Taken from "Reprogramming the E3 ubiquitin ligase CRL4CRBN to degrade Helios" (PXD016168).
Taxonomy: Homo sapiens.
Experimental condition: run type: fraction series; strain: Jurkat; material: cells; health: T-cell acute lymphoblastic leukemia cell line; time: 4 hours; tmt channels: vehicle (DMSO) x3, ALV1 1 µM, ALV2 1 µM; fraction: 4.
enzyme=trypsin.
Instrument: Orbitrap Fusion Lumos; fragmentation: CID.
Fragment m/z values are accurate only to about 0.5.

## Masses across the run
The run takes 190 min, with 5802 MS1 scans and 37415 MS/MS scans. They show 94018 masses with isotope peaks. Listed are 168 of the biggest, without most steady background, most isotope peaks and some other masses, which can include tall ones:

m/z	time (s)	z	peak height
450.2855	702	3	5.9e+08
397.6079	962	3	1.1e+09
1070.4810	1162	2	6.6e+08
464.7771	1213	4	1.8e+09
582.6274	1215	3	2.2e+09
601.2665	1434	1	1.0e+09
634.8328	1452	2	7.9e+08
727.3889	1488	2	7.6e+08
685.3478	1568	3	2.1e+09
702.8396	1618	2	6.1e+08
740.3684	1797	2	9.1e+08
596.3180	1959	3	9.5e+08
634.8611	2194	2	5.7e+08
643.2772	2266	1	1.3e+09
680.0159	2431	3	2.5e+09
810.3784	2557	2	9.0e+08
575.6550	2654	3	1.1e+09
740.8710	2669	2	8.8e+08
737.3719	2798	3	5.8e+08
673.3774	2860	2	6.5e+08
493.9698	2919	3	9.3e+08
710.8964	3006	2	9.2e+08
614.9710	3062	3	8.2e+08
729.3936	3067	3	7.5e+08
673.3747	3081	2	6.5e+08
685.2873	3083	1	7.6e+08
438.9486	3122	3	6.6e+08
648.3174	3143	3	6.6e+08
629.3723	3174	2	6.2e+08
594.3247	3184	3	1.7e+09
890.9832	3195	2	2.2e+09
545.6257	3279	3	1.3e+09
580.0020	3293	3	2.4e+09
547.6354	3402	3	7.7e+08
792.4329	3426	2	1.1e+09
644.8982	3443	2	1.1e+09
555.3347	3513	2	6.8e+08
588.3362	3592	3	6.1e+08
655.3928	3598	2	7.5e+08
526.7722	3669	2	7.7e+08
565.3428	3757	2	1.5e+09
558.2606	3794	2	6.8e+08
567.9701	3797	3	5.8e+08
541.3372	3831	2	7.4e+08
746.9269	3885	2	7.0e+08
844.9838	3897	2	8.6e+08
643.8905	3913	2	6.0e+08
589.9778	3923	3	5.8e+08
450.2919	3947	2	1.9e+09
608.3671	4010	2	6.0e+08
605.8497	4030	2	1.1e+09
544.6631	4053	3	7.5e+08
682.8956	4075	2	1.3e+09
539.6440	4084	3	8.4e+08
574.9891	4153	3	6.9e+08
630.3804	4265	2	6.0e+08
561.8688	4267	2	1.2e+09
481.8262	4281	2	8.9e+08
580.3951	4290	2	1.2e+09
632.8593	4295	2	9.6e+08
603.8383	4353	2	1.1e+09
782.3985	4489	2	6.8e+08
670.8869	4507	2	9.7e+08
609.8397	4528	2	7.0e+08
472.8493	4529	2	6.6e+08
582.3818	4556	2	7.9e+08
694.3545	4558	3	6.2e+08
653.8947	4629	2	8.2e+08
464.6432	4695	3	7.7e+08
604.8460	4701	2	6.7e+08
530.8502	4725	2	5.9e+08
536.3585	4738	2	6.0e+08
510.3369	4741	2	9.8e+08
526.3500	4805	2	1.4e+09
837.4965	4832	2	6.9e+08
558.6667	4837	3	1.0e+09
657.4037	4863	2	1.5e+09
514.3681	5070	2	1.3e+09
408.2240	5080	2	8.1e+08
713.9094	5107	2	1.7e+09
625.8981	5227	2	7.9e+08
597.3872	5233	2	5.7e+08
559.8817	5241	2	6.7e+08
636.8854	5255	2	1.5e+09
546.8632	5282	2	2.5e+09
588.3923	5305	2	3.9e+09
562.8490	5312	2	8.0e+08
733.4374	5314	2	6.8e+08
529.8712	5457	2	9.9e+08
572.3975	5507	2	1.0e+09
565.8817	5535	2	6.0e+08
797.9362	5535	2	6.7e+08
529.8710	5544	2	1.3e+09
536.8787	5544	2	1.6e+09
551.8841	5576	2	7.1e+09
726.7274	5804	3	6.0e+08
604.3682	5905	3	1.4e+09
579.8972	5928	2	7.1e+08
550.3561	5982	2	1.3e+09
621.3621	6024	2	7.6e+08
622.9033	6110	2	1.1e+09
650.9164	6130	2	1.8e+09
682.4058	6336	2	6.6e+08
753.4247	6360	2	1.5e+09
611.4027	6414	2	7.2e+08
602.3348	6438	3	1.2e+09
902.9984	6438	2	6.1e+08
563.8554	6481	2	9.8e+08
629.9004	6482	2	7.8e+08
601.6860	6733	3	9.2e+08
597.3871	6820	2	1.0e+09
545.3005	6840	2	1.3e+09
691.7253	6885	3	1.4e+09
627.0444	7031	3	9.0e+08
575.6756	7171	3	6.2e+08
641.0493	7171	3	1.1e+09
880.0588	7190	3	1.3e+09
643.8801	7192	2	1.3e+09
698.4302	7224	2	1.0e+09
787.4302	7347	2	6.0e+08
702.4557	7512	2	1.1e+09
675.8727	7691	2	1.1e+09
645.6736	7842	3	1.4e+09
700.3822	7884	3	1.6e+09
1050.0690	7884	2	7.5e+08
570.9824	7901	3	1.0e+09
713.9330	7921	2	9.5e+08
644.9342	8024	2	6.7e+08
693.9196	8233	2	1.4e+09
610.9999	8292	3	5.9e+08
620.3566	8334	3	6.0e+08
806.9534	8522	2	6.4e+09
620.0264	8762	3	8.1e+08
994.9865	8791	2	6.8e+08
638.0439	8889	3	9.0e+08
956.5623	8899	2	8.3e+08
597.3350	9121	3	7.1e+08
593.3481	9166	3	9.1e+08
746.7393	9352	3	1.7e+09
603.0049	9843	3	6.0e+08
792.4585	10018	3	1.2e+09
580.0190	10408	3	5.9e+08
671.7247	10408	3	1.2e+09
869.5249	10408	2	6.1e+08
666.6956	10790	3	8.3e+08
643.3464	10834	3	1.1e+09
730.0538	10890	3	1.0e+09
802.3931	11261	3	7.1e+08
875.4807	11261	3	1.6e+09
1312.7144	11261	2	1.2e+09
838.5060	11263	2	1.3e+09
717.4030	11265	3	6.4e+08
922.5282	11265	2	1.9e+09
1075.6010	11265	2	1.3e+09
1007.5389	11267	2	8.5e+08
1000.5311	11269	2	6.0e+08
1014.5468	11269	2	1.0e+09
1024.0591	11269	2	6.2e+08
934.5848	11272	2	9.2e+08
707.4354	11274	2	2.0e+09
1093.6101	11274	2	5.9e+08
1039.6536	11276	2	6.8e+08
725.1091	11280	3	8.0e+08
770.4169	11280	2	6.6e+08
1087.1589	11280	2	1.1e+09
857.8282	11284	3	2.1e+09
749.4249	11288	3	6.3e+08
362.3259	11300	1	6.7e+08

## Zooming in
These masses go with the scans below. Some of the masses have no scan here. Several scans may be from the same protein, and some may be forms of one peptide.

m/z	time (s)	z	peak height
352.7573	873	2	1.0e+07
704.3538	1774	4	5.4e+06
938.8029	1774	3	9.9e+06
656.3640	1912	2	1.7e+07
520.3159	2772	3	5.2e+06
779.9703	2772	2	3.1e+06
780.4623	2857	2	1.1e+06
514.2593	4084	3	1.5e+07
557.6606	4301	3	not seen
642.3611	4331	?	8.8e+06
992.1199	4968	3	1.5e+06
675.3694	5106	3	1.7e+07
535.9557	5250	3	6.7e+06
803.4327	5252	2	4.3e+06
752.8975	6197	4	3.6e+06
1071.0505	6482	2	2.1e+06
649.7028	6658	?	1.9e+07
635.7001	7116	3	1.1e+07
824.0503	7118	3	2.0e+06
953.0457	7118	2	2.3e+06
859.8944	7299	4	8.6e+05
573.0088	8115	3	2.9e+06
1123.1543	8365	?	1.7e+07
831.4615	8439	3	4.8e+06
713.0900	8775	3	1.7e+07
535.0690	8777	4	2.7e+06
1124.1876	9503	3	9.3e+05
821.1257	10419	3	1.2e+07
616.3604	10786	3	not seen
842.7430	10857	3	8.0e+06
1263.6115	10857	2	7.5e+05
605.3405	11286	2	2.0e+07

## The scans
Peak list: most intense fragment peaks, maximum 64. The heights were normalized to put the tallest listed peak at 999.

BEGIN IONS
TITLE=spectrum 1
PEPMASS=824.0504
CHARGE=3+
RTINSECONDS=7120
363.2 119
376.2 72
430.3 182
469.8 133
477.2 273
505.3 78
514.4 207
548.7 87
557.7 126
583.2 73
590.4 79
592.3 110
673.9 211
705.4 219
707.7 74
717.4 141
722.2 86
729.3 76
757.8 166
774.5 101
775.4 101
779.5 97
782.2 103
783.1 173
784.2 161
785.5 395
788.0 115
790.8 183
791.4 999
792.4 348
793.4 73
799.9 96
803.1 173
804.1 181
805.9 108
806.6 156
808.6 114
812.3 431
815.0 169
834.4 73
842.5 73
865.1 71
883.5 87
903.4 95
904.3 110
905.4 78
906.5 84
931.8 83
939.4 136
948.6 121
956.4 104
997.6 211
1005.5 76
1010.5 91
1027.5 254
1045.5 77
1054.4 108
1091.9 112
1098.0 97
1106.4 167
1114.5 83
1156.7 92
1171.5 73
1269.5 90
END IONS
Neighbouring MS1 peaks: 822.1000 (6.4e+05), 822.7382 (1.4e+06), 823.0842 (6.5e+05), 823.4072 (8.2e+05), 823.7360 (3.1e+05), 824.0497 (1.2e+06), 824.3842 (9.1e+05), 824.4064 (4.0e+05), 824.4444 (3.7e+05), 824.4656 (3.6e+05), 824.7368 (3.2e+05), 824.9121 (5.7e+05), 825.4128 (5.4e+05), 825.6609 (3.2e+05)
Best candidate: [+229.1629]-LSPPSSSAASS[+79.9663]YSFSDLNSTR
Probability: 55%
Also possible: [+229.1629]-LSPPSSSAASSYS[+79.9663]FSDLNSTR - 35%; [+229.1629]-LSPPSSSAAS[+79.9663]SYSFSDLNSTR - 10%
These differ only in where the modification sits.
Fragment matches (top candidate):
- 363.2: y_3
- 430.3: b_2
- 477.2: y_4
- 548.7: b_10-H2O 2+
- 590.4: y_5
- 592.3: b_11-H3PO4 2+
- 673.9: b_12-H3PO4 2+
- 705.4: y_6
- 717.4: b_13-H3PO4 2+
- 722.2: y_12 2+
- 788.0: y_15-H3PO4 2+
- 790.8: b_14-H3PO4 2+
- 791.4: p-H3PO4 3+
- 792.4: y_7
- 834.4: b_15-H3PO4 2+
- 883.5: b_15 2+
- 939.4: y_8
- 948.6: b_17-H3PO4 2+
- 956.4: b_8
- 997.6: b_17 2+
- 1005.5: b_18-H3PO4 2+
- 1027.5: b_9
- 1045.5: b_18-H2O 2+
- 1054.4: b_18 2+
- 1098.0: b_19 2+
- 1114.5: b_10
- 1171.5: y_10-H2O

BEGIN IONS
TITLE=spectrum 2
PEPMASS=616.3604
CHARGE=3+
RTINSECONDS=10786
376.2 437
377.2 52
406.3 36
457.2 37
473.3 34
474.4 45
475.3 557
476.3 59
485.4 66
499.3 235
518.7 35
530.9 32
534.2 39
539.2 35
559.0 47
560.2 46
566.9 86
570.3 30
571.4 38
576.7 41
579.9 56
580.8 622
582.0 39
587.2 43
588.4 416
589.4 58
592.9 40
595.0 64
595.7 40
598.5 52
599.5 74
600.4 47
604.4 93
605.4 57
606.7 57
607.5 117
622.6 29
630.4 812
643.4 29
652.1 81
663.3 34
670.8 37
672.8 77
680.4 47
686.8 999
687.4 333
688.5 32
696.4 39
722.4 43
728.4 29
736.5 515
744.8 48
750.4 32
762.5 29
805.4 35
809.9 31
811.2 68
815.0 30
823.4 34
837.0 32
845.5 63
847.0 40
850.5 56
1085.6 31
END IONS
Best candidate: [+229.1629]-AHELMWYVLVK[+229.1629]
Probability: 99%
Fragment matches:
- 376.2: y_1
- 377.2: y_1 13C
- 475.3: y_2
- 476.3: y_2 13C
- 499.3: b_6 2+
- 539.2: a_3
- 570.3: y_3-H2O
- 571.4: y_3-NH3
- 580.8: b_7 2+
- 588.4: y_3
- 589.4: y_3 13C
- 630.4: b_8 2+
- 680.4: b_4
- 686.8: b_9 2+
- 687.4: y_4
- 688.5: y_4 13C
- 736.5: b_10 2+
- 850.5: y_5

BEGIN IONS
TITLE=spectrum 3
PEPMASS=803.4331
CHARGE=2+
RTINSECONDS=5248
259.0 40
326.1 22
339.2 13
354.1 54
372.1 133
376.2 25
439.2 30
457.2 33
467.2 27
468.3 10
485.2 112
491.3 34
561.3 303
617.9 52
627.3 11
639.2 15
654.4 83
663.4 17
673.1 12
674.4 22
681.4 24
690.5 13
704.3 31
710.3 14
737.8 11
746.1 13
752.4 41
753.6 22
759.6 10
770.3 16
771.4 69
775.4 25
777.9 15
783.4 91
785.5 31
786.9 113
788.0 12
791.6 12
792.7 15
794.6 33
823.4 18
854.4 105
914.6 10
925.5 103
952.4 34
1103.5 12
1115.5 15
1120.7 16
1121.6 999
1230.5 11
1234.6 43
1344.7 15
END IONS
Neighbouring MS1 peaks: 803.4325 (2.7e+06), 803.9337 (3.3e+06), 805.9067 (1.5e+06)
Best candidate: EEIIPVAAEYDK[+229.1629]
Probability: 99%
Fragment matches:
- 259.0: b_2
- 354.1: b_3-H2O
- 372.1: b_3
- 376.2: y_1
- 457.2: a_4
- 467.2: b_4-H2O
- 468.3: b_4-H2O 13C
- 485.2: b_4
- 491.3: y_2
- 561.3: y_8 2+
- 617.9: y_9 2+
- 654.4: y_3
- 674.4: y_10 2+
- 681.4: b_6
- 752.4: b_7
- 783.4: y_4
- 794.6: p-H2O 2+
- 823.4: b_8
- 854.4: y_5
- 925.5: y_6
- 952.4: b_9
- 1115.5: b_10
- 1121.6: y_8
- 1230.5: b_11
- 1234.6: y_9

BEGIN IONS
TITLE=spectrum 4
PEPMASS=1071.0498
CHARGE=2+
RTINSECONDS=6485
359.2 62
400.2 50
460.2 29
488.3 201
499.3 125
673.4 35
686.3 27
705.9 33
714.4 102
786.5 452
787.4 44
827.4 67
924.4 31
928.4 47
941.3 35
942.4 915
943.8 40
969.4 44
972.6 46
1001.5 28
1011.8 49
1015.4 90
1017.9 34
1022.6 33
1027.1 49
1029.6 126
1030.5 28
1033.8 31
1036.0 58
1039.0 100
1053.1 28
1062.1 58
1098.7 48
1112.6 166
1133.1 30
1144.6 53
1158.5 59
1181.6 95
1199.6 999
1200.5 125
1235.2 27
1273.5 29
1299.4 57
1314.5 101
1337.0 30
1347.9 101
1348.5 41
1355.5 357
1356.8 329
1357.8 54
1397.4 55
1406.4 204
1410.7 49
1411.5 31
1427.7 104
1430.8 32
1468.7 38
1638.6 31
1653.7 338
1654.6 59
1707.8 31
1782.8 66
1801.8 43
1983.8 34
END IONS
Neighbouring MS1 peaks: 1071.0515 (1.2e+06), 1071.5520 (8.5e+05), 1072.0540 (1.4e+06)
Best candidate: [+229.1629]-EEPEIDSPGGDIGLSLQR
Probability: 99%
Fragment matches:
- 359.2: b_1
- 460.2: a_2
- 488.3: b_2
- 499.3: y_10-H2O 2+
- 673.4: y_6
- 686.3: a_4
- 714.4: b_4
- 786.5: y_7
- 787.4: y_7 13C
- 827.4: b_5
- 924.4: b_6-H2O
- 942.4: b_6
- 1001.5: a_7
- 1015.4: y_10
- 1029.6: b_7
- 1030.5: b_7 13C
- 1062.1: p-H2O 2+
- 1098.7: a_8
- 1112.6: y_11
- 1181.6: y_12-H2O
- 1199.6: y_12
- 1200.5: y_12 13C
- 1314.5: y_13
- 1355.5: b_11
- 1410.7: y_14-NH3
- 1427.7: y_14
- 1468.7: b_12
- 1653.7: y_16
- 1654.6: y_16 13C
- 1707.8: b_15-H2O
- 1782.8: y_17

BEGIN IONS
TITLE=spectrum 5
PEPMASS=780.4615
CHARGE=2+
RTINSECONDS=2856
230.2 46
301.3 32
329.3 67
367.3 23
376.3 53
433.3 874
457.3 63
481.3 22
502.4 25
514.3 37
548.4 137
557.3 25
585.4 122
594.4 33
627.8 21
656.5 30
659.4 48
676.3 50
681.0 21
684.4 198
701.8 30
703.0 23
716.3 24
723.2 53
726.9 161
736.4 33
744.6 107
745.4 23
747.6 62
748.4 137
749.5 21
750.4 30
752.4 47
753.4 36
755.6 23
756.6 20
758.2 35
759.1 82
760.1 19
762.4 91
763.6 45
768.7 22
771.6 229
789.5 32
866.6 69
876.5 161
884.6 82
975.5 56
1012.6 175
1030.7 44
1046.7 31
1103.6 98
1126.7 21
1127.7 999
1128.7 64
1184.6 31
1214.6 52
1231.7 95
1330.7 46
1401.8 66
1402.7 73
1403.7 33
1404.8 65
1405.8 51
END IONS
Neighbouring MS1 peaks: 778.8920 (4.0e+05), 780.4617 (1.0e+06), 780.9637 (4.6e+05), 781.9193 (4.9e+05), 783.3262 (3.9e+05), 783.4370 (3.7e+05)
Best candidate: [+229.1629]-VQGAVSLQN[+0.9840]GK[+229.1629]
Probability: 99%
Fragment matches:
- 301.3: a_1
- 329.3: b_1
- 376.3: y_1
- 433.3: y_2
- 457.3: b_2
- 514.3: b_3
- 548.4: y_3
- 557.3: a_4
- 585.4: b_4
- 656.5: a_5
- 659.4: y_4-NH3
- 676.3: y_4
- 684.4: b_5
- 789.5: y_5
- 866.6: b_7-H2O
- 876.5: y_6
- 884.6: b_7
- 975.5: y_7
- 1012.6: b_8
- 1046.7: y_8
- 1103.6: y_9
- 1127.7: b_9
- 1128.7: b_9 13C
- 1184.6: b_10
- 1214.6: y_10-NH3
- 1231.7: y_10

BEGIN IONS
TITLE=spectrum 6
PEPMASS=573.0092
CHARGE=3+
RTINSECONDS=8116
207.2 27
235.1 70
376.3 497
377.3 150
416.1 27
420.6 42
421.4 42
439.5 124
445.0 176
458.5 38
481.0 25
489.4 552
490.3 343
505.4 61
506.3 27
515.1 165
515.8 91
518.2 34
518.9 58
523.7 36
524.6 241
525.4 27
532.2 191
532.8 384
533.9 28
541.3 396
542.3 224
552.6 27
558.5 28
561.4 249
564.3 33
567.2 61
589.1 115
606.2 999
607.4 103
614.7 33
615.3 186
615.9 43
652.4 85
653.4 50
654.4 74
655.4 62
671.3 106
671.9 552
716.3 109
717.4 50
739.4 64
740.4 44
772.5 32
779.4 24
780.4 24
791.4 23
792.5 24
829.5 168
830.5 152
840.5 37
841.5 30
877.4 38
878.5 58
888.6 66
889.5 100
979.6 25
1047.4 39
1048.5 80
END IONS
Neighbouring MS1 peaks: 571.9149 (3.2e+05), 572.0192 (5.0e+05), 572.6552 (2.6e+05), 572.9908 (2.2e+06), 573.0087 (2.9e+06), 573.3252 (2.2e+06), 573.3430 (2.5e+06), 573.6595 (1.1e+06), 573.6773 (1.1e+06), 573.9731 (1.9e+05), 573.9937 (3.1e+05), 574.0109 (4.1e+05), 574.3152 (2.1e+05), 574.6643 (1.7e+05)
Best candidate: [+229.1629]-WATQLPHIPVAVR
Probability: 99%
Fragment matches:
- 445.0: y_8 2+
- 532.2: b_7 2+
- 541.3: y_5
- 589.1: b_8 2+
- 615.9: y_11 2+
- 654.4: y_6
- 716.3: b_4
- 717.4: b_4 13C
- 791.4: y_7
- 829.5: b_5
- 888.6: y_8

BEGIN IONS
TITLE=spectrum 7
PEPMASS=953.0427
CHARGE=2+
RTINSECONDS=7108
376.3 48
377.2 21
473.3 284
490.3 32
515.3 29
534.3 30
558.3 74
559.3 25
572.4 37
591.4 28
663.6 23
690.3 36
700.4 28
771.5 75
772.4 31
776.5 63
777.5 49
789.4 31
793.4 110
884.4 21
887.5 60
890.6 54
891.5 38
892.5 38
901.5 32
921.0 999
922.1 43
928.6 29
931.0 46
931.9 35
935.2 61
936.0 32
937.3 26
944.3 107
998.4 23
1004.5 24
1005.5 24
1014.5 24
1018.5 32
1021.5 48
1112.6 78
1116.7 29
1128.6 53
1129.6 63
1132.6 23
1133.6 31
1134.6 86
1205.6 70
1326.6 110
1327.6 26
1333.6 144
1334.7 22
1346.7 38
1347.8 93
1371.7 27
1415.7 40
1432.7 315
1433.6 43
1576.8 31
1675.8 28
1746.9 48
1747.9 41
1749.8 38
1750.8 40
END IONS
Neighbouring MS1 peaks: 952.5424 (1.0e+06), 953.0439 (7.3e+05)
Best candidate: [+229.1629]-FLTSDNNIAQVPK[+229.1629]
Probability: 99%
Fragment matches:
- 376.3: y_1
- 473.3: y_2
- 490.3: b_2
- 572.4: y_3
- 591.4: b_3
- 700.4: y_4
- 771.5: y_5
- 772.4: y_5 13C
- 793.4: b_5
- 944.3: p-H2O 2+
- 1004.5: b_7-NH3
- 1021.5: b_7
- 1112.6: y_8
- 1116.7: b_8-H2O
- 1134.6: b_8
- 1205.6: b_9
- 1333.6: b_10
- 1334.7: b_10 13C
- 1432.7: b_11
- 1433.6: b_11 13C

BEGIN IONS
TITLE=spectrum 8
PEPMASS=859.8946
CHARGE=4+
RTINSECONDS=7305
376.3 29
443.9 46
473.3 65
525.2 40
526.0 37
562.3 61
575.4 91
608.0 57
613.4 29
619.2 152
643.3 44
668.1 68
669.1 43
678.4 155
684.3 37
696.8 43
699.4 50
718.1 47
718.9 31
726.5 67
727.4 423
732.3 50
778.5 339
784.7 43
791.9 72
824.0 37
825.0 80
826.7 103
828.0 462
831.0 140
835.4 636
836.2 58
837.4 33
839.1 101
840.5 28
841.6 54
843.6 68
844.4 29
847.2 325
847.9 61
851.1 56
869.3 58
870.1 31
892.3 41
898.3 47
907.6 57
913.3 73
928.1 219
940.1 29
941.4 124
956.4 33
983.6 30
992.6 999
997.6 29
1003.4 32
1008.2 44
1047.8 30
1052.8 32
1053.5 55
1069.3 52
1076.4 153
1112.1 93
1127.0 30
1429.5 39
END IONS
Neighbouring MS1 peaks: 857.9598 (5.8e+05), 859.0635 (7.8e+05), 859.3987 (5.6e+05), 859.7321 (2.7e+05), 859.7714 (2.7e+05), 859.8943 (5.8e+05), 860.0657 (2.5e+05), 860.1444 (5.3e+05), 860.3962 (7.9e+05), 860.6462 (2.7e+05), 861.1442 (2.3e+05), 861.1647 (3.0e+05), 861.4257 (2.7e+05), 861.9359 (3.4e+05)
Best candidate: no confident match

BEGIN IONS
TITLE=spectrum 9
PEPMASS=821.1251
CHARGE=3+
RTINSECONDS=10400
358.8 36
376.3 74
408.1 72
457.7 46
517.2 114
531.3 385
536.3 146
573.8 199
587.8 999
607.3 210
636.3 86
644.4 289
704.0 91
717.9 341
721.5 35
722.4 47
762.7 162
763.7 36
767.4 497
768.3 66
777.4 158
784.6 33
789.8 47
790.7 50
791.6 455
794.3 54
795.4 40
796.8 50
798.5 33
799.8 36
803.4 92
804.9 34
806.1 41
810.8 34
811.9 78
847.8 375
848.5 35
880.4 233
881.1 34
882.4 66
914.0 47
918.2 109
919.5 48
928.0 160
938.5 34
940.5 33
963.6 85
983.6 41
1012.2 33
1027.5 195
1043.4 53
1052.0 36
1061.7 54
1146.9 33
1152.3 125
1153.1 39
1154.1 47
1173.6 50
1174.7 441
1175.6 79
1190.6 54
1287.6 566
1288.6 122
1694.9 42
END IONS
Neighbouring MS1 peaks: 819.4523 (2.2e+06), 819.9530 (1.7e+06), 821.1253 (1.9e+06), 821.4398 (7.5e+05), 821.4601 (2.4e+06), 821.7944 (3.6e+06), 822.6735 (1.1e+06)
Best candidate: [+229.1629]-EK[+229.1629]PTFIPYFIC[+57.0215]AC[+57.0215]K[+229.1629]
Probability: 99%
Fragment matches:
- 358.8: b_2 2+
- 376.3: y_1
- 457.7: b_4 2+
- 531.3: b_5 2+
- 536.3: y_2
- 587.8: b_6 2+
- 607.3: y_3
- 636.3: b_7 2+
- 644.4: y_8 2+
- 717.9: b_8 2+
- 767.4: y_4
- 768.3: y_4 13C
- 791.6: b_9 2+
- 847.8: b_10 2+
- 880.4: y_5
- 928.0: b_11 2+
- 963.6: b_12 2+
- 1027.5: y_6
- 1052.0: y_13 2+
- 1061.7: b_5
- 1174.7: b_6
- 1175.6: b_6 13C
- 1190.6: y_7
- 1287.6: y_8
- 1288.6: y_8 13C
- 1694.9: b_10

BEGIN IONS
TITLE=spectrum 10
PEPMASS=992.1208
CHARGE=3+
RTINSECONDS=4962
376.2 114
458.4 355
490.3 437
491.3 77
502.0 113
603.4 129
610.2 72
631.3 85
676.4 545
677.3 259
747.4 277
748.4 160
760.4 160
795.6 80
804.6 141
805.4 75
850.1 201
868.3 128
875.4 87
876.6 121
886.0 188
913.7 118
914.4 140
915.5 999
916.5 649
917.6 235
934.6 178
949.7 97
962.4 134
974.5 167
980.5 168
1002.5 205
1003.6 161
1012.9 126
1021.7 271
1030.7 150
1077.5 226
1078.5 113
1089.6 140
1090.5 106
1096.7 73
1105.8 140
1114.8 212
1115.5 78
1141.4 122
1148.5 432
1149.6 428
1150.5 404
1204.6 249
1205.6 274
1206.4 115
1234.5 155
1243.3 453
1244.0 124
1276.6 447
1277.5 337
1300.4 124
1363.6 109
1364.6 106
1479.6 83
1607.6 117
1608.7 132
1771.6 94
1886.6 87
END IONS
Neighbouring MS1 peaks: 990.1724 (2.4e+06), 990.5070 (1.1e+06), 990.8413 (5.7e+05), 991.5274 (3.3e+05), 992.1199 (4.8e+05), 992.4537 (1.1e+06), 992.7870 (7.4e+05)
Best candidate: [+229.1629]-QC[+57.0215]LEDSDAGASN[+0.9840]EYDSSPAAWNK[+229.1629]
Probability: 90%
Fragment matches:
- 376.2: y_1
- 458.4: y_6 2+
- 490.3: y_2
- 491.3: y_2 13C
- 502.0: y_7 2+
- 631.3: b_3
- 676.4: y_3
- 677.3: y_3 13C
- 747.4: y_4
- 748.4: y_4 13C
- 760.4: b_4
- 795.6: b_13-H2O 2+
- 804.6: b_13 2+
- 850.1: y_13 2+
- 875.4: b_5
- 914.4: y_15 2+
- 915.5: y_6
- 916.5: y_6 13C
- 934.6: b_15-H2O 2+
- 949.7: y_16 2+
- 962.4: b_6
- 1002.5: y_7
- 1003.6: y_7 13C
- 1030.7: b_17 2+
- 1077.5: b_7
- 1078.5: b_7 13C
- 1089.6: y_8
- 1090.5: y_8 13C
- 1114.8: b_19 2+
- 1148.5: b_8
- 1204.6: y_9
- 1205.6: b_9
- 1206.4: b_9 13C
- 1243.3: b_21 2+
- 1276.6: b_10
- 1277.5: b_10 13C
- 1300.4: b_22 2+ or y_22-H2O 2+
- 1363.6: b_11
- 1364.6: b_11 13C
- 1607.6: b_13
- 1608.7: b_13 13C

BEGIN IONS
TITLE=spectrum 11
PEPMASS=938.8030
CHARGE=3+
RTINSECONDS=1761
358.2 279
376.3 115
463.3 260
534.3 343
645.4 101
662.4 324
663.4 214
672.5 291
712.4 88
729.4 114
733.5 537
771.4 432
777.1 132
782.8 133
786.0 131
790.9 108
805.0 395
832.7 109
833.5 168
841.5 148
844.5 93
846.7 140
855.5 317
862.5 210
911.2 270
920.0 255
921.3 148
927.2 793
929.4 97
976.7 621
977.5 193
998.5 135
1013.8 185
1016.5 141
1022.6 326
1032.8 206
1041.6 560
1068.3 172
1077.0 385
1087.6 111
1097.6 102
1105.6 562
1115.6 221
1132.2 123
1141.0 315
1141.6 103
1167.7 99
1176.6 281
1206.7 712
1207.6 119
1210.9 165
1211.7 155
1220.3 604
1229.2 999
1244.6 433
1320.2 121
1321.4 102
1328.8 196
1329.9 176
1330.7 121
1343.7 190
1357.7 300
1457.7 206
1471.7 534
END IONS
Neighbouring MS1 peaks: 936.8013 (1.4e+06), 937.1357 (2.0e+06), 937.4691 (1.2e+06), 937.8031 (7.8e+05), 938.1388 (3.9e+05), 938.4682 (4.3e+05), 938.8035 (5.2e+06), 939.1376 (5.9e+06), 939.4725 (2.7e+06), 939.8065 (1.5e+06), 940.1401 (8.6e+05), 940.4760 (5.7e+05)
Best candidate: [+229.1629]-QPSNDSASVELNHTENEAQASK[+229.1629]
Probability: 99%
Fragment matches:
- 358.2: b_1
- 376.3: y_1
- 463.3: y_2
- 534.3: y_3
- 662.4: y_4
- 672.5: y_10 2+
- 729.4: y_11 2+
- 733.5: y_5
- 771.4: b_5
- 786.0: y_12 2+
- 805.0: b_13 2+
- 844.5: y_6-H2O
- 846.7: b_14-H2O 2+
- 855.5: b_14 2+
- 862.5: y_6
- 911.2: b_15-H2O 2+
- 920.0: b_15 2+
- 929.4: b_7
- 976.7: y_7
- 977.5: y_7 13C
- 998.5: b_8-H2O
- 1016.5: b_8
- 1022.6: y_17 2+
- 1041.6: b_17 2+
- 1077.0: b_18 2+
- 1087.6: y_8-H2O or a_9
- 1097.6: b_9-H2O
- 1105.6: y_8
- 1115.6: b_9
- 1132.2: b_19-H2O 2+
- 1141.0: b_19 2+
- 1167.7: b_20-H2O 2+
- 1176.6: b_20 2+
- 1206.7: y_9
- 1207.6: y_9 13C
- 1220.3: b_21 2+
- 1229.2: y_21 2+
- 1244.6: b_10
- 1343.7: y_10
- 1357.7: b_11
- 1457.7: y_11
- 1471.7: b_12

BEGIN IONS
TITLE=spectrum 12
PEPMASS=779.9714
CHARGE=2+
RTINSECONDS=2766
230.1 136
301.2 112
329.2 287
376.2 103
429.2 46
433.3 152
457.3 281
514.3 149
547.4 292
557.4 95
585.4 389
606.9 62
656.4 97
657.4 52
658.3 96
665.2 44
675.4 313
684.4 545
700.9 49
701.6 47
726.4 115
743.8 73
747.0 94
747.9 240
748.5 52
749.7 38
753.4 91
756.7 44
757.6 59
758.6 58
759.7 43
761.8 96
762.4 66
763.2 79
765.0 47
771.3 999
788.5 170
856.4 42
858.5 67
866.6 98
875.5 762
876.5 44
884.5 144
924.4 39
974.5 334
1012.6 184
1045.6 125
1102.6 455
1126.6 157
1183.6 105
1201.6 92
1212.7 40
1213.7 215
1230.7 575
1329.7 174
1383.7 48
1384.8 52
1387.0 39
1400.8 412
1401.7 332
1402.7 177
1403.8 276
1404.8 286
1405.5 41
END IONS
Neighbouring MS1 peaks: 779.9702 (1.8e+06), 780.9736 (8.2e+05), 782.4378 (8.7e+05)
Compared with scan 5, this peptide measures about 0.98 Da lighter. Recurring here: that scan's b_2, b_3, b_4, b_5, b_7, b_8, y_1 and y_2.
Best candidate: [+229.1629]-VQGAVSLQNGK[+229.1629]
Probability: 99%
Fragment matches:
- 301.2: a_1
- 329.2: b_1
- 376.2: y_1
- 433.3: y_2
- 457.3: b_2
- 514.3: b_3
- 547.4: y_3
- 557.4: a_4
- 585.4: b_4
- 606.9: y_10-H2O 2+
- 656.4: a_5
- 658.3: y_4-NH3
- 675.4: y_4
- 684.4: b_5
- 753.4: b_6-H2O
- 788.5: y_5
- 858.5: y_6-NH3
- 866.6: b_7-H2O
- 875.5: y_6
- 876.5: y_6 13C
- 884.5: b_7
- 974.5: y_7
- 1012.6: b_8
- 1045.6: y_8
- 1102.6: y_9
- 1126.6: b_9
- 1183.6: b_10
- 1212.7: y_10-H2O
- 1213.7: y_10-NH3
- 1230.7: y_10

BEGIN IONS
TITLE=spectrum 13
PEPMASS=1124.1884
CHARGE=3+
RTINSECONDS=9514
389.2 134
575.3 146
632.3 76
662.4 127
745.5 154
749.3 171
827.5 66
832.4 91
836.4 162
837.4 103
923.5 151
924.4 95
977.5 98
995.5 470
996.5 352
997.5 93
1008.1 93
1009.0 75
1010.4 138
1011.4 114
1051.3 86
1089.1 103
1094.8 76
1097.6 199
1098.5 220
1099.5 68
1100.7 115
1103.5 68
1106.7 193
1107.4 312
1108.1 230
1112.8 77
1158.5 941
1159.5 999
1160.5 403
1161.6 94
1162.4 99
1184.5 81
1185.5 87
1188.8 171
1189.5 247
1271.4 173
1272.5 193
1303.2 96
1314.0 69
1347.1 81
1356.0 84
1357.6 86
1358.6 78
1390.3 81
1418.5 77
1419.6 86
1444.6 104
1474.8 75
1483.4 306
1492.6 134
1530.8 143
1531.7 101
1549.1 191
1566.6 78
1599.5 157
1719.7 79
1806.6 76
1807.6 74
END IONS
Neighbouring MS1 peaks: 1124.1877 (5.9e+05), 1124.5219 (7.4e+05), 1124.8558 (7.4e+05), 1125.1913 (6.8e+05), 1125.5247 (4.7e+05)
Best candidate: [+229.1629]-SSLDLSYYPTSSSTSFM[+15.9949]SSSSSSSSWLTR
Probability: 99%
Fragment matches:
- 389.2: y_3
- 575.3: y_4
- 632.3: b_4
- 662.4: y_5
- 745.5: b_5
- 749.3: y_6
- 832.4: b_6
- 836.4: y_7
- 837.4: y_7 13C
- 923.5: y_8
- 924.4: y_8 13C
- 995.5: b_7
- 996.5: b_7 13C
- 1008.1: y_19 2+
- 1010.4: y_9
- 1097.6: y_10
- 1107.4: y_21 2+
- 1158.5: b_8
- 1184.5: y_11
- 1188.8: y_22 2+
- 1314.0: y_24 2+
- 1418.5: y_13
- 1530.8: b_12
- 1531.7: b_12 13C

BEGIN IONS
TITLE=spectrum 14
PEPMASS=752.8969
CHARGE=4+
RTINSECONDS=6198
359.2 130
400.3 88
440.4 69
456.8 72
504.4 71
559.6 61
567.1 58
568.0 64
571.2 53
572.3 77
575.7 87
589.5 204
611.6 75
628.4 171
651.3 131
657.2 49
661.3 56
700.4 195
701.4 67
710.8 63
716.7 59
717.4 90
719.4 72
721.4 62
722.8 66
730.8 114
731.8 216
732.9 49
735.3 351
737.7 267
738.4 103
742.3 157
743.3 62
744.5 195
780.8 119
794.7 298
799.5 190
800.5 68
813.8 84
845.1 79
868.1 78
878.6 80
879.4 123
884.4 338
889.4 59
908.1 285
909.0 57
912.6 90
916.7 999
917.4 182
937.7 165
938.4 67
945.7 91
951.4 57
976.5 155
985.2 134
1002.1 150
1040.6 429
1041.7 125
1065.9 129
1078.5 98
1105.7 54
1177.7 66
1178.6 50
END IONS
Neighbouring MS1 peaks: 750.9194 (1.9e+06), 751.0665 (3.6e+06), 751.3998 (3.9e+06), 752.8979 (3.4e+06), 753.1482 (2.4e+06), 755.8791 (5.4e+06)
Best candidate: [+229.1629]-LSAAQVLQHPWVQGEQQHNGPDALR
Probability: 99%
Fragment matches:
- 359.2: y_3
- 400.3: b_6 2+
- 440.4: y_8 2+
- 504.4: y_9 2+
- 571.2: y_5
- 572.3: b_4
- 589.5: b_9 2+
- 628.4: y_6
- 661.3: y_12 2+
- 700.4: b_5
- 701.4: b_5 13C
- 737.7: y_19 3+
- 742.3: y_7
- 743.3: y_7 13C
- 780.8: b_12 2+
- 794.7: b_19 3+
- 799.5: b_6
- 800.5: b_6 13C
- 868.1: y_15 2+
- 879.4: y_8
- 884.4: b_22 3+
- 912.6: b_7
- 916.7: y_16 2+
- 937.7: b_15 2+
- 945.7: b_24 3+
- 985.2: y_17 2+
- 1040.6: b_8
- 1041.7: b_8 13C
- 1065.9: b_17 2+
- 1105.7: y_19 2+
- 1177.7: b_9
- 1178.6: b_9 13C

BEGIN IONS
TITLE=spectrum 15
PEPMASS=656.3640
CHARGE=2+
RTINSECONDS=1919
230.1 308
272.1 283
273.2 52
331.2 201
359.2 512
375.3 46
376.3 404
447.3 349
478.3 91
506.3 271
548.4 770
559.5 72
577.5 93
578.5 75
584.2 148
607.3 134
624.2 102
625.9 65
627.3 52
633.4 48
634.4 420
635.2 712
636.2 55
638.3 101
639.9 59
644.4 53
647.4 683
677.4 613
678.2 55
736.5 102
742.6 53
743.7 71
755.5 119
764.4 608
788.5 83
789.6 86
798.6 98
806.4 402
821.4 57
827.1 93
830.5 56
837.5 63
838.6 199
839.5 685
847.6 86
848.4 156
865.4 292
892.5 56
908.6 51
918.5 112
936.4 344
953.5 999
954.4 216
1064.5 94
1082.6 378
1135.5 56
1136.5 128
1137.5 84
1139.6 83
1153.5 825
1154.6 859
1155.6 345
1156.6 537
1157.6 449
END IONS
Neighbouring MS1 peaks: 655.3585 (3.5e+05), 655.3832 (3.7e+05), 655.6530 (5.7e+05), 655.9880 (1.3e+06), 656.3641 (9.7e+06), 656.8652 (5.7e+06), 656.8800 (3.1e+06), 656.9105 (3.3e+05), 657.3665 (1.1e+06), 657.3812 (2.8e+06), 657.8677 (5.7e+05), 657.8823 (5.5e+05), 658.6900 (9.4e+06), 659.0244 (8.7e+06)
Best candidate: [+229.1629]-EFEETAK[+229.1629]
Probability: 99%
Fragment matches:
- 331.2: a_1
- 359.2: b_1
- 376.3: y_1
- 447.3: y_2
- 478.3: a_2
- 506.3: b_2
- 548.4: y_3
- 607.3: a_3
- 635.2: b_3
- 636.2: b_3 13C
- 647.4: p-H2O 2+
- 677.4: y_4
- 678.2: y_4 13C
- 764.4: b_4
- 806.4: y_5
- 837.5: a_5
- 865.4: b_5
- 918.5: b_6-H2O
- 936.4: b_6
- 953.5: y_6
- 954.4: y_6 13C

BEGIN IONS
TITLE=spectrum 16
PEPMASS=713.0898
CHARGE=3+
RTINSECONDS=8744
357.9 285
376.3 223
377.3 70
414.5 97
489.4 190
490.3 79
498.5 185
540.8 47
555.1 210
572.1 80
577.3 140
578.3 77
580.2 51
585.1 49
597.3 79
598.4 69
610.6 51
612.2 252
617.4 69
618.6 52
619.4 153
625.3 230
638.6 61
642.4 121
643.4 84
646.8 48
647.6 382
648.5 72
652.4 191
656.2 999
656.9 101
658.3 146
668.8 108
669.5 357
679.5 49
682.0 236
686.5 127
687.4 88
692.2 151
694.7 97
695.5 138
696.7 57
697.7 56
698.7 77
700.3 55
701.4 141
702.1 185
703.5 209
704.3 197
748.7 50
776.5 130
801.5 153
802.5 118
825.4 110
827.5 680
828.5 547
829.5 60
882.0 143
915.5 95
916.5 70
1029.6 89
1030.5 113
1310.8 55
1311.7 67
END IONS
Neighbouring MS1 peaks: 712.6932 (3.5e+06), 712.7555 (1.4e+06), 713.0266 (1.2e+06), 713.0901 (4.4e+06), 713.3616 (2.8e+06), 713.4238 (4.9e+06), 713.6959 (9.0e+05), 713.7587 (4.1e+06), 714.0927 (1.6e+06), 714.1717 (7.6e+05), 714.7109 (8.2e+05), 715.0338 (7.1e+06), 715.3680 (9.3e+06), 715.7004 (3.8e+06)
Best candidate: [+229.1629]-FTVHIPALNNSPQLK[+229.1629]
Probability: 98%
Fragment matches:
- 357.9: b_4 2+ or y_4 2+
- 376.3: y_1
- 414.5: b_5 2+
- 489.4: y_2 or b_7-H2O 2+
- 498.5: b_7 2+
- 555.1: b_8 2+
- 572.1: y_8 2+
- 577.3: b_3
- 612.2: b_9 2+
- 617.4: y_3
- 656.2: y_10 2+
- 668.8: b_10 2+
- 703.5: b_11-H2O 2+ or y_11-H2O 2+
- 801.5: y_5
- 825.4: b_13 2+
- 827.5: b_5
- 915.5: y_6
- 916.5: y_6 13C
- 1029.6: y_7
- 1310.8: y_10

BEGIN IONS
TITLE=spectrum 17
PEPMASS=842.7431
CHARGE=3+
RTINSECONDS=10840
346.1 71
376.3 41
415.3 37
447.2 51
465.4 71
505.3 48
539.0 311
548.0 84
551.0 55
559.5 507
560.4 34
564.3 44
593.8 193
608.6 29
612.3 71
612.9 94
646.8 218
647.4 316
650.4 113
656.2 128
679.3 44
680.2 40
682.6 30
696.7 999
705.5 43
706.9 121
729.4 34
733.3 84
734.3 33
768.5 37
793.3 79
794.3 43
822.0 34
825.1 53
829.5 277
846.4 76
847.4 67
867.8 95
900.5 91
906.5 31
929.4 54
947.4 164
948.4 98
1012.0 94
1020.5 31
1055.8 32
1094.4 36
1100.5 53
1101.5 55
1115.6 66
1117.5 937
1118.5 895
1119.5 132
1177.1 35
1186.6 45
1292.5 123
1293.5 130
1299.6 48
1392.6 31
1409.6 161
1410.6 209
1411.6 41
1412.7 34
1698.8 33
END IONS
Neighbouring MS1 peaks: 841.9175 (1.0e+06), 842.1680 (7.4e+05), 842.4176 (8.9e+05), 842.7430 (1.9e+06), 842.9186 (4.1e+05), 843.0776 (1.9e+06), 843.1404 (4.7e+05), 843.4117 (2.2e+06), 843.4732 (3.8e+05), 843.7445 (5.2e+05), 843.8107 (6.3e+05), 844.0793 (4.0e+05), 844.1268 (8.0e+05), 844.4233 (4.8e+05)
Best candidate: [+229.1629]-C[+57.0215]DIDITFESVPNLNDFNQR
Probability: 99%
Fragment matches:
- 505.3: b_2
- 548.0: b_7 2+
- 559.5: y_9 2+
- 564.3: y_4
- 646.8: b_9-H2O 2+
- 656.2: b_9 2+
- 679.3: y_5
- 696.7: b_10-H2O 2+
- 705.5: b_10 2+
- 733.3: b_4
- 734.3: b_4 13C
- 793.3: y_6
- 794.3: y_6 13C
- 846.4: b_5
- 867.8: b_13 2+
- 906.5: y_7
- 929.4: b_6-H2O
- 947.4: b_6
- 948.4: b_6 13C
- 1020.5: y_8
- 1094.4: b_7
- 1100.5: y_9-NH3
- 1117.5: y_9
- 1292.5: b_9-H2O
- 1409.6: b_10

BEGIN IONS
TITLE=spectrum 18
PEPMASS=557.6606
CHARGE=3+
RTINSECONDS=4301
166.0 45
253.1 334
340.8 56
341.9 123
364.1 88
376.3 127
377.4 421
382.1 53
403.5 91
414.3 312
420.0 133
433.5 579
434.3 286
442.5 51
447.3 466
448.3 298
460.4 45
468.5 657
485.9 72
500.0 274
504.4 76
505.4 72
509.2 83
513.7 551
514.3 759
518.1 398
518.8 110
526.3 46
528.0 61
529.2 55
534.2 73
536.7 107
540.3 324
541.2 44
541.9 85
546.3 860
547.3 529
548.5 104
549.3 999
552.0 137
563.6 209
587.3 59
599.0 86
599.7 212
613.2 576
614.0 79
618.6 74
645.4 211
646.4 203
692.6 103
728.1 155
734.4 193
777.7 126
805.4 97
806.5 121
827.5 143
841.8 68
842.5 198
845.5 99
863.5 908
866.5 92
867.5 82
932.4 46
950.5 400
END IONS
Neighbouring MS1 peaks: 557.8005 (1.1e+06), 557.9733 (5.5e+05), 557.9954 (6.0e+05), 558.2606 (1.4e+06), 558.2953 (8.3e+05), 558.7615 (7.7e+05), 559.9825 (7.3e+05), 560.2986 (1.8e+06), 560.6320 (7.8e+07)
Best candidate: none found

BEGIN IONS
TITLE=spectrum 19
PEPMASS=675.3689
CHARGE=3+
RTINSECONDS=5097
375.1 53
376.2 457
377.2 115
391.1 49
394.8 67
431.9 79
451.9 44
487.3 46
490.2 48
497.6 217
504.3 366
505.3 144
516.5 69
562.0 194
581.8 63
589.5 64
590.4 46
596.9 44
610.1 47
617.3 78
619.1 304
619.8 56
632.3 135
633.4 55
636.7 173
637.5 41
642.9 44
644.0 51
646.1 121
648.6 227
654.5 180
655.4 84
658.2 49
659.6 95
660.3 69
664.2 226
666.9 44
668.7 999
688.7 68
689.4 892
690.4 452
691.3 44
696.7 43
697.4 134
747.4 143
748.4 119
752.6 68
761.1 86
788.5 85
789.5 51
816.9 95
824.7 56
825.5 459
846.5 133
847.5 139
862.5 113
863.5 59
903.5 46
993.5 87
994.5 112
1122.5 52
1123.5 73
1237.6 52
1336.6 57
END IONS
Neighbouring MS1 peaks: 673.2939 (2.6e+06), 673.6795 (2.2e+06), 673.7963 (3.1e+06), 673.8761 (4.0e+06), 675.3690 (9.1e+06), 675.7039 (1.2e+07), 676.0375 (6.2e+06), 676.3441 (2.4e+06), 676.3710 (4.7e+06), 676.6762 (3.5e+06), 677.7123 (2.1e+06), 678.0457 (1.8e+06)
Best candidate: [+229.1629]-ISSMVVM[+15.9949]ENVGQQK[+229.1629]
Probability: 85%
Also possible: [+229.1629]-ISSM[+15.9949]VVMENVGQQK[+229.1629] - 10%
These differ only in where the modification sits.
Fragment matches (top candidate):
- 376.2: y_1
- 377.2: y_1 13C
- 394.8: y_5 2+
- 451.9: y_6 2+
- 487.3: y_2-NH3
- 497.6: b_7 2+
- 504.3: y_2
- 505.3: y_2 13C
- 516.5: y_7 2+
- 562.0: b_8 2+
- 619.1: b_9 2+
- 632.3: y_3
- 633.4: y_3 13C
- 659.6: b_10-H2O 2+
- 668.7: b_10 2+
- 689.4: y_4
- 690.4: y_4 13C
- 747.4: b_5
- 761.1: b_12 2+
- 788.5: y_5
- 789.5: y_5 13C
- 846.5: b_6
- 993.5: b_7
- 1122.5: b_8

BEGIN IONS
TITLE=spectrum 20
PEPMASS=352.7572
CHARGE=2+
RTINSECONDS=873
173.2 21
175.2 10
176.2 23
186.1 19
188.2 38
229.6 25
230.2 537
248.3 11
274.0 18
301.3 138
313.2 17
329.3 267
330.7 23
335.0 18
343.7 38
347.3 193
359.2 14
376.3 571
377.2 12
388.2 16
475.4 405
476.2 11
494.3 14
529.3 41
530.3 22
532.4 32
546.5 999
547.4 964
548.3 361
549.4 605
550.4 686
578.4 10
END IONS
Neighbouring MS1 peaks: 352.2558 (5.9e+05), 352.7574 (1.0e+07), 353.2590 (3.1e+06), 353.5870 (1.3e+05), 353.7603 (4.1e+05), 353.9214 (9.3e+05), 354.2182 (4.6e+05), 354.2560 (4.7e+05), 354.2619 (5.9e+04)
Best candidate: unknown

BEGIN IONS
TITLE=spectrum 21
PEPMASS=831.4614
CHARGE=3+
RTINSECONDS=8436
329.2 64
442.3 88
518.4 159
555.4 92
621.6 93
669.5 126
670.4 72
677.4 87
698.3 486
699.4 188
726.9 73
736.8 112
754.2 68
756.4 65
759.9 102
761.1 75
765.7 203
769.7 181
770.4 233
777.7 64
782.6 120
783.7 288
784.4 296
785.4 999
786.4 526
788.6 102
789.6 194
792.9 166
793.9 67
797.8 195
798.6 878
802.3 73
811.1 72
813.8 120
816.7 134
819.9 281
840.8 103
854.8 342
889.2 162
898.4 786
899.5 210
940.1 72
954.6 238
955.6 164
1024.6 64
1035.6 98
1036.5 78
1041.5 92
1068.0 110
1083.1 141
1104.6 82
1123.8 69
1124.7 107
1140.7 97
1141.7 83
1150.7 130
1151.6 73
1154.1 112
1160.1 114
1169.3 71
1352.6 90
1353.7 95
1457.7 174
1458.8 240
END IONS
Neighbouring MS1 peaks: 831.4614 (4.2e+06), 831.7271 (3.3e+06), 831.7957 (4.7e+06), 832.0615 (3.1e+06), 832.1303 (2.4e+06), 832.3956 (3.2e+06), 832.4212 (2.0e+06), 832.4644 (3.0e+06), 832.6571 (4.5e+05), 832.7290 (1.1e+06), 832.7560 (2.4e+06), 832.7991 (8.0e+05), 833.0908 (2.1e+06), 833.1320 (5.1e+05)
Best candidate: [+229.1629]-VLLNLGDSVTTDHISPAGNIAR
Probability: 99%
Fragment matches:
- 329.2: b_1
- 442.3: b_2
- 518.4: y_10 2+
- 555.4: b_3
- 669.5: b_4
- 670.4: b_4 13C
- 698.3: y_7
- 699.4: y_7 13C
- 726.9: y_14 2+
- 769.7: y_15 2+
- 782.6: b_5
- 785.4: y_8
- 786.4: y_8 13C
- 797.8: b_13 2+
- 854.8: b_14 2+
- 898.4: y_9
- 899.5: y_9 13C
- 954.6: b_7
- 955.6: b_7 13C
- 1024.6: b_8-NH3
- 1035.6: y_10
- 1036.5: y_10 13C
- 1041.5: b_8
- 1068.0: b_19 2+
- 1140.7: b_9
- 1141.7: b_9 13C
- 1150.7: b_21-H2O 2+ or y_11
- 1352.6: y_13
- 1353.7: y_13 13C
- 1457.7: b_12

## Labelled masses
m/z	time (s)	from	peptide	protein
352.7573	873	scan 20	unknown	-
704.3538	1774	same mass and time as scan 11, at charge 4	[+229.1629]-QPSNDSASVELNHTENEAQASK[+229.1629]	NPAT
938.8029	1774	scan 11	[+229.1629]-QPSNDSASVELNHTENEAQASK[+229.1629]	NPAT
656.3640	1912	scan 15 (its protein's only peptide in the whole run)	[+229.1629]-EFEETAK[+229.1629]	BIRC5 (rests on one peptide)
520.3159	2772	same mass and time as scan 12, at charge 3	[+229.1629]-VQGAVSLQNGK[+229.1629]	MKNK1 (or a close relative)
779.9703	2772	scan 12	[+229.1629]-VQGAVSLQNGK[+229.1629]	MKNK1 (or a close relative)
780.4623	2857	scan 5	[+229.1629]-VQGAVSLQN[+0.9840]GK[+229.1629]	MKNK1 (or a close relative)
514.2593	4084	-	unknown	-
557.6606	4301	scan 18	unknown	-
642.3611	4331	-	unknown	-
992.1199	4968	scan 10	[+229.1629]-QC[+57.0215]LEDSDAGASN[+0.9840]EYDSSPAAWNK[+229.1629]	RECQL
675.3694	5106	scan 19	[+229.1629]-ISSMVVM[+15.9949]ENVGQQK[+229.1629] (site uncertain)	RECQL
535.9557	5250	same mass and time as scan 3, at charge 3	EEIIPVAAEYDK[+229.1629]	ACADM
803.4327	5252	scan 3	EEIIPVAAEYDK[+229.1629]	ACADM
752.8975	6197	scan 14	[+229.1629]-LSAAQVLQHPWVQGEQQHNGPDALR	MKNK1
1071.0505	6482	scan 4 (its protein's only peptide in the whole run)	[+229.1629]-EEPEIDSPGGDIGLSLQR	IRF1 (rests on one peptide)
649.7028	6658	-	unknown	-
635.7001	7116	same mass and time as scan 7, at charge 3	[+229.1629]-FLTSDNNIAQVPK[+229.1629]	NPAT
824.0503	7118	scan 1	[+229.1629]-LSPPSSSAASS[+79.9663]YSFSDLNSTR (site uncertain)	EMD
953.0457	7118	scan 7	[+229.1629]-FLTSDNNIAQVPK[+229.1629]	NPAT
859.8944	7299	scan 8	unknown	-
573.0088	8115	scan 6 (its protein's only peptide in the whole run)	[+229.1629]-WATQLPHIPVAVR	BBS9 (rests on one peptide)
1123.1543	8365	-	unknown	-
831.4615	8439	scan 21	[+229.1629]-VLLNLGDSVTTDHISPAGNIAR	ACO1
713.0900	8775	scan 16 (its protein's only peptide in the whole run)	[+229.1629]-FTVHIPALNNSPQLK[+229.1629]	SNX15 (rests on one peptide)
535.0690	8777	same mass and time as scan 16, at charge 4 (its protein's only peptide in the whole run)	[+229.1629]-FTVHIPALNNSPQLK[+229.1629]	SNX15 (rests on one peptide)
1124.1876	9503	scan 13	[+229.1629]-SSLDLSYYPTSSSTSFM[+15.9949]SSSSSSSSWLTR	EMD
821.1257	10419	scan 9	[+229.1629]-EK[+229.1629]PTFIPYFIC[+57.0215]AC[+57.0215]K[+229.1629]	SUPT6H
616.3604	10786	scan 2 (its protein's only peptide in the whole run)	[+229.1629]-AHELMWYVLVK[+229.1629]	NDN (rests on one peptide)
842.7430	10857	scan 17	[+229.1629]-C[+57.0215]DIDITFESVPNLNDFNQR	NPAT
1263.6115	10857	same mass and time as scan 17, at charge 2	[+229.1629]-C[+57.0215]DIDITFESVPNLNDFNQR	NPAT
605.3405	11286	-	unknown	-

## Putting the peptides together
- Scans 1 and 13: 2 peptides of Emerin (EMD, P50402). These scans cover residues 48-68 and 175-203 of its 254 residues.
- Scans 5, 12 and 14: 2 peptides of Isoform 3 of MAP kinase-interacting serine/threonine-protein kinase 1 (MKNK1, Q9BUB5-3). These scans cover residues 63-73 and 322-346 of its 347 residues. 1 of the peptides could also come from a close relative.
- Scans 7, 11 and 17: 3 peptides of Protein NPAT (NPAT, Q14207). These scans cover residues 270-282, 438-456 and 634-655 of its 1427 residues.
- Scans 10 and 19: 2 peptides of ATP-dependent DNA helicase Q1 (RECQL, P46063). These scans cover residues 48-70 and 426-439 of its 649 residues.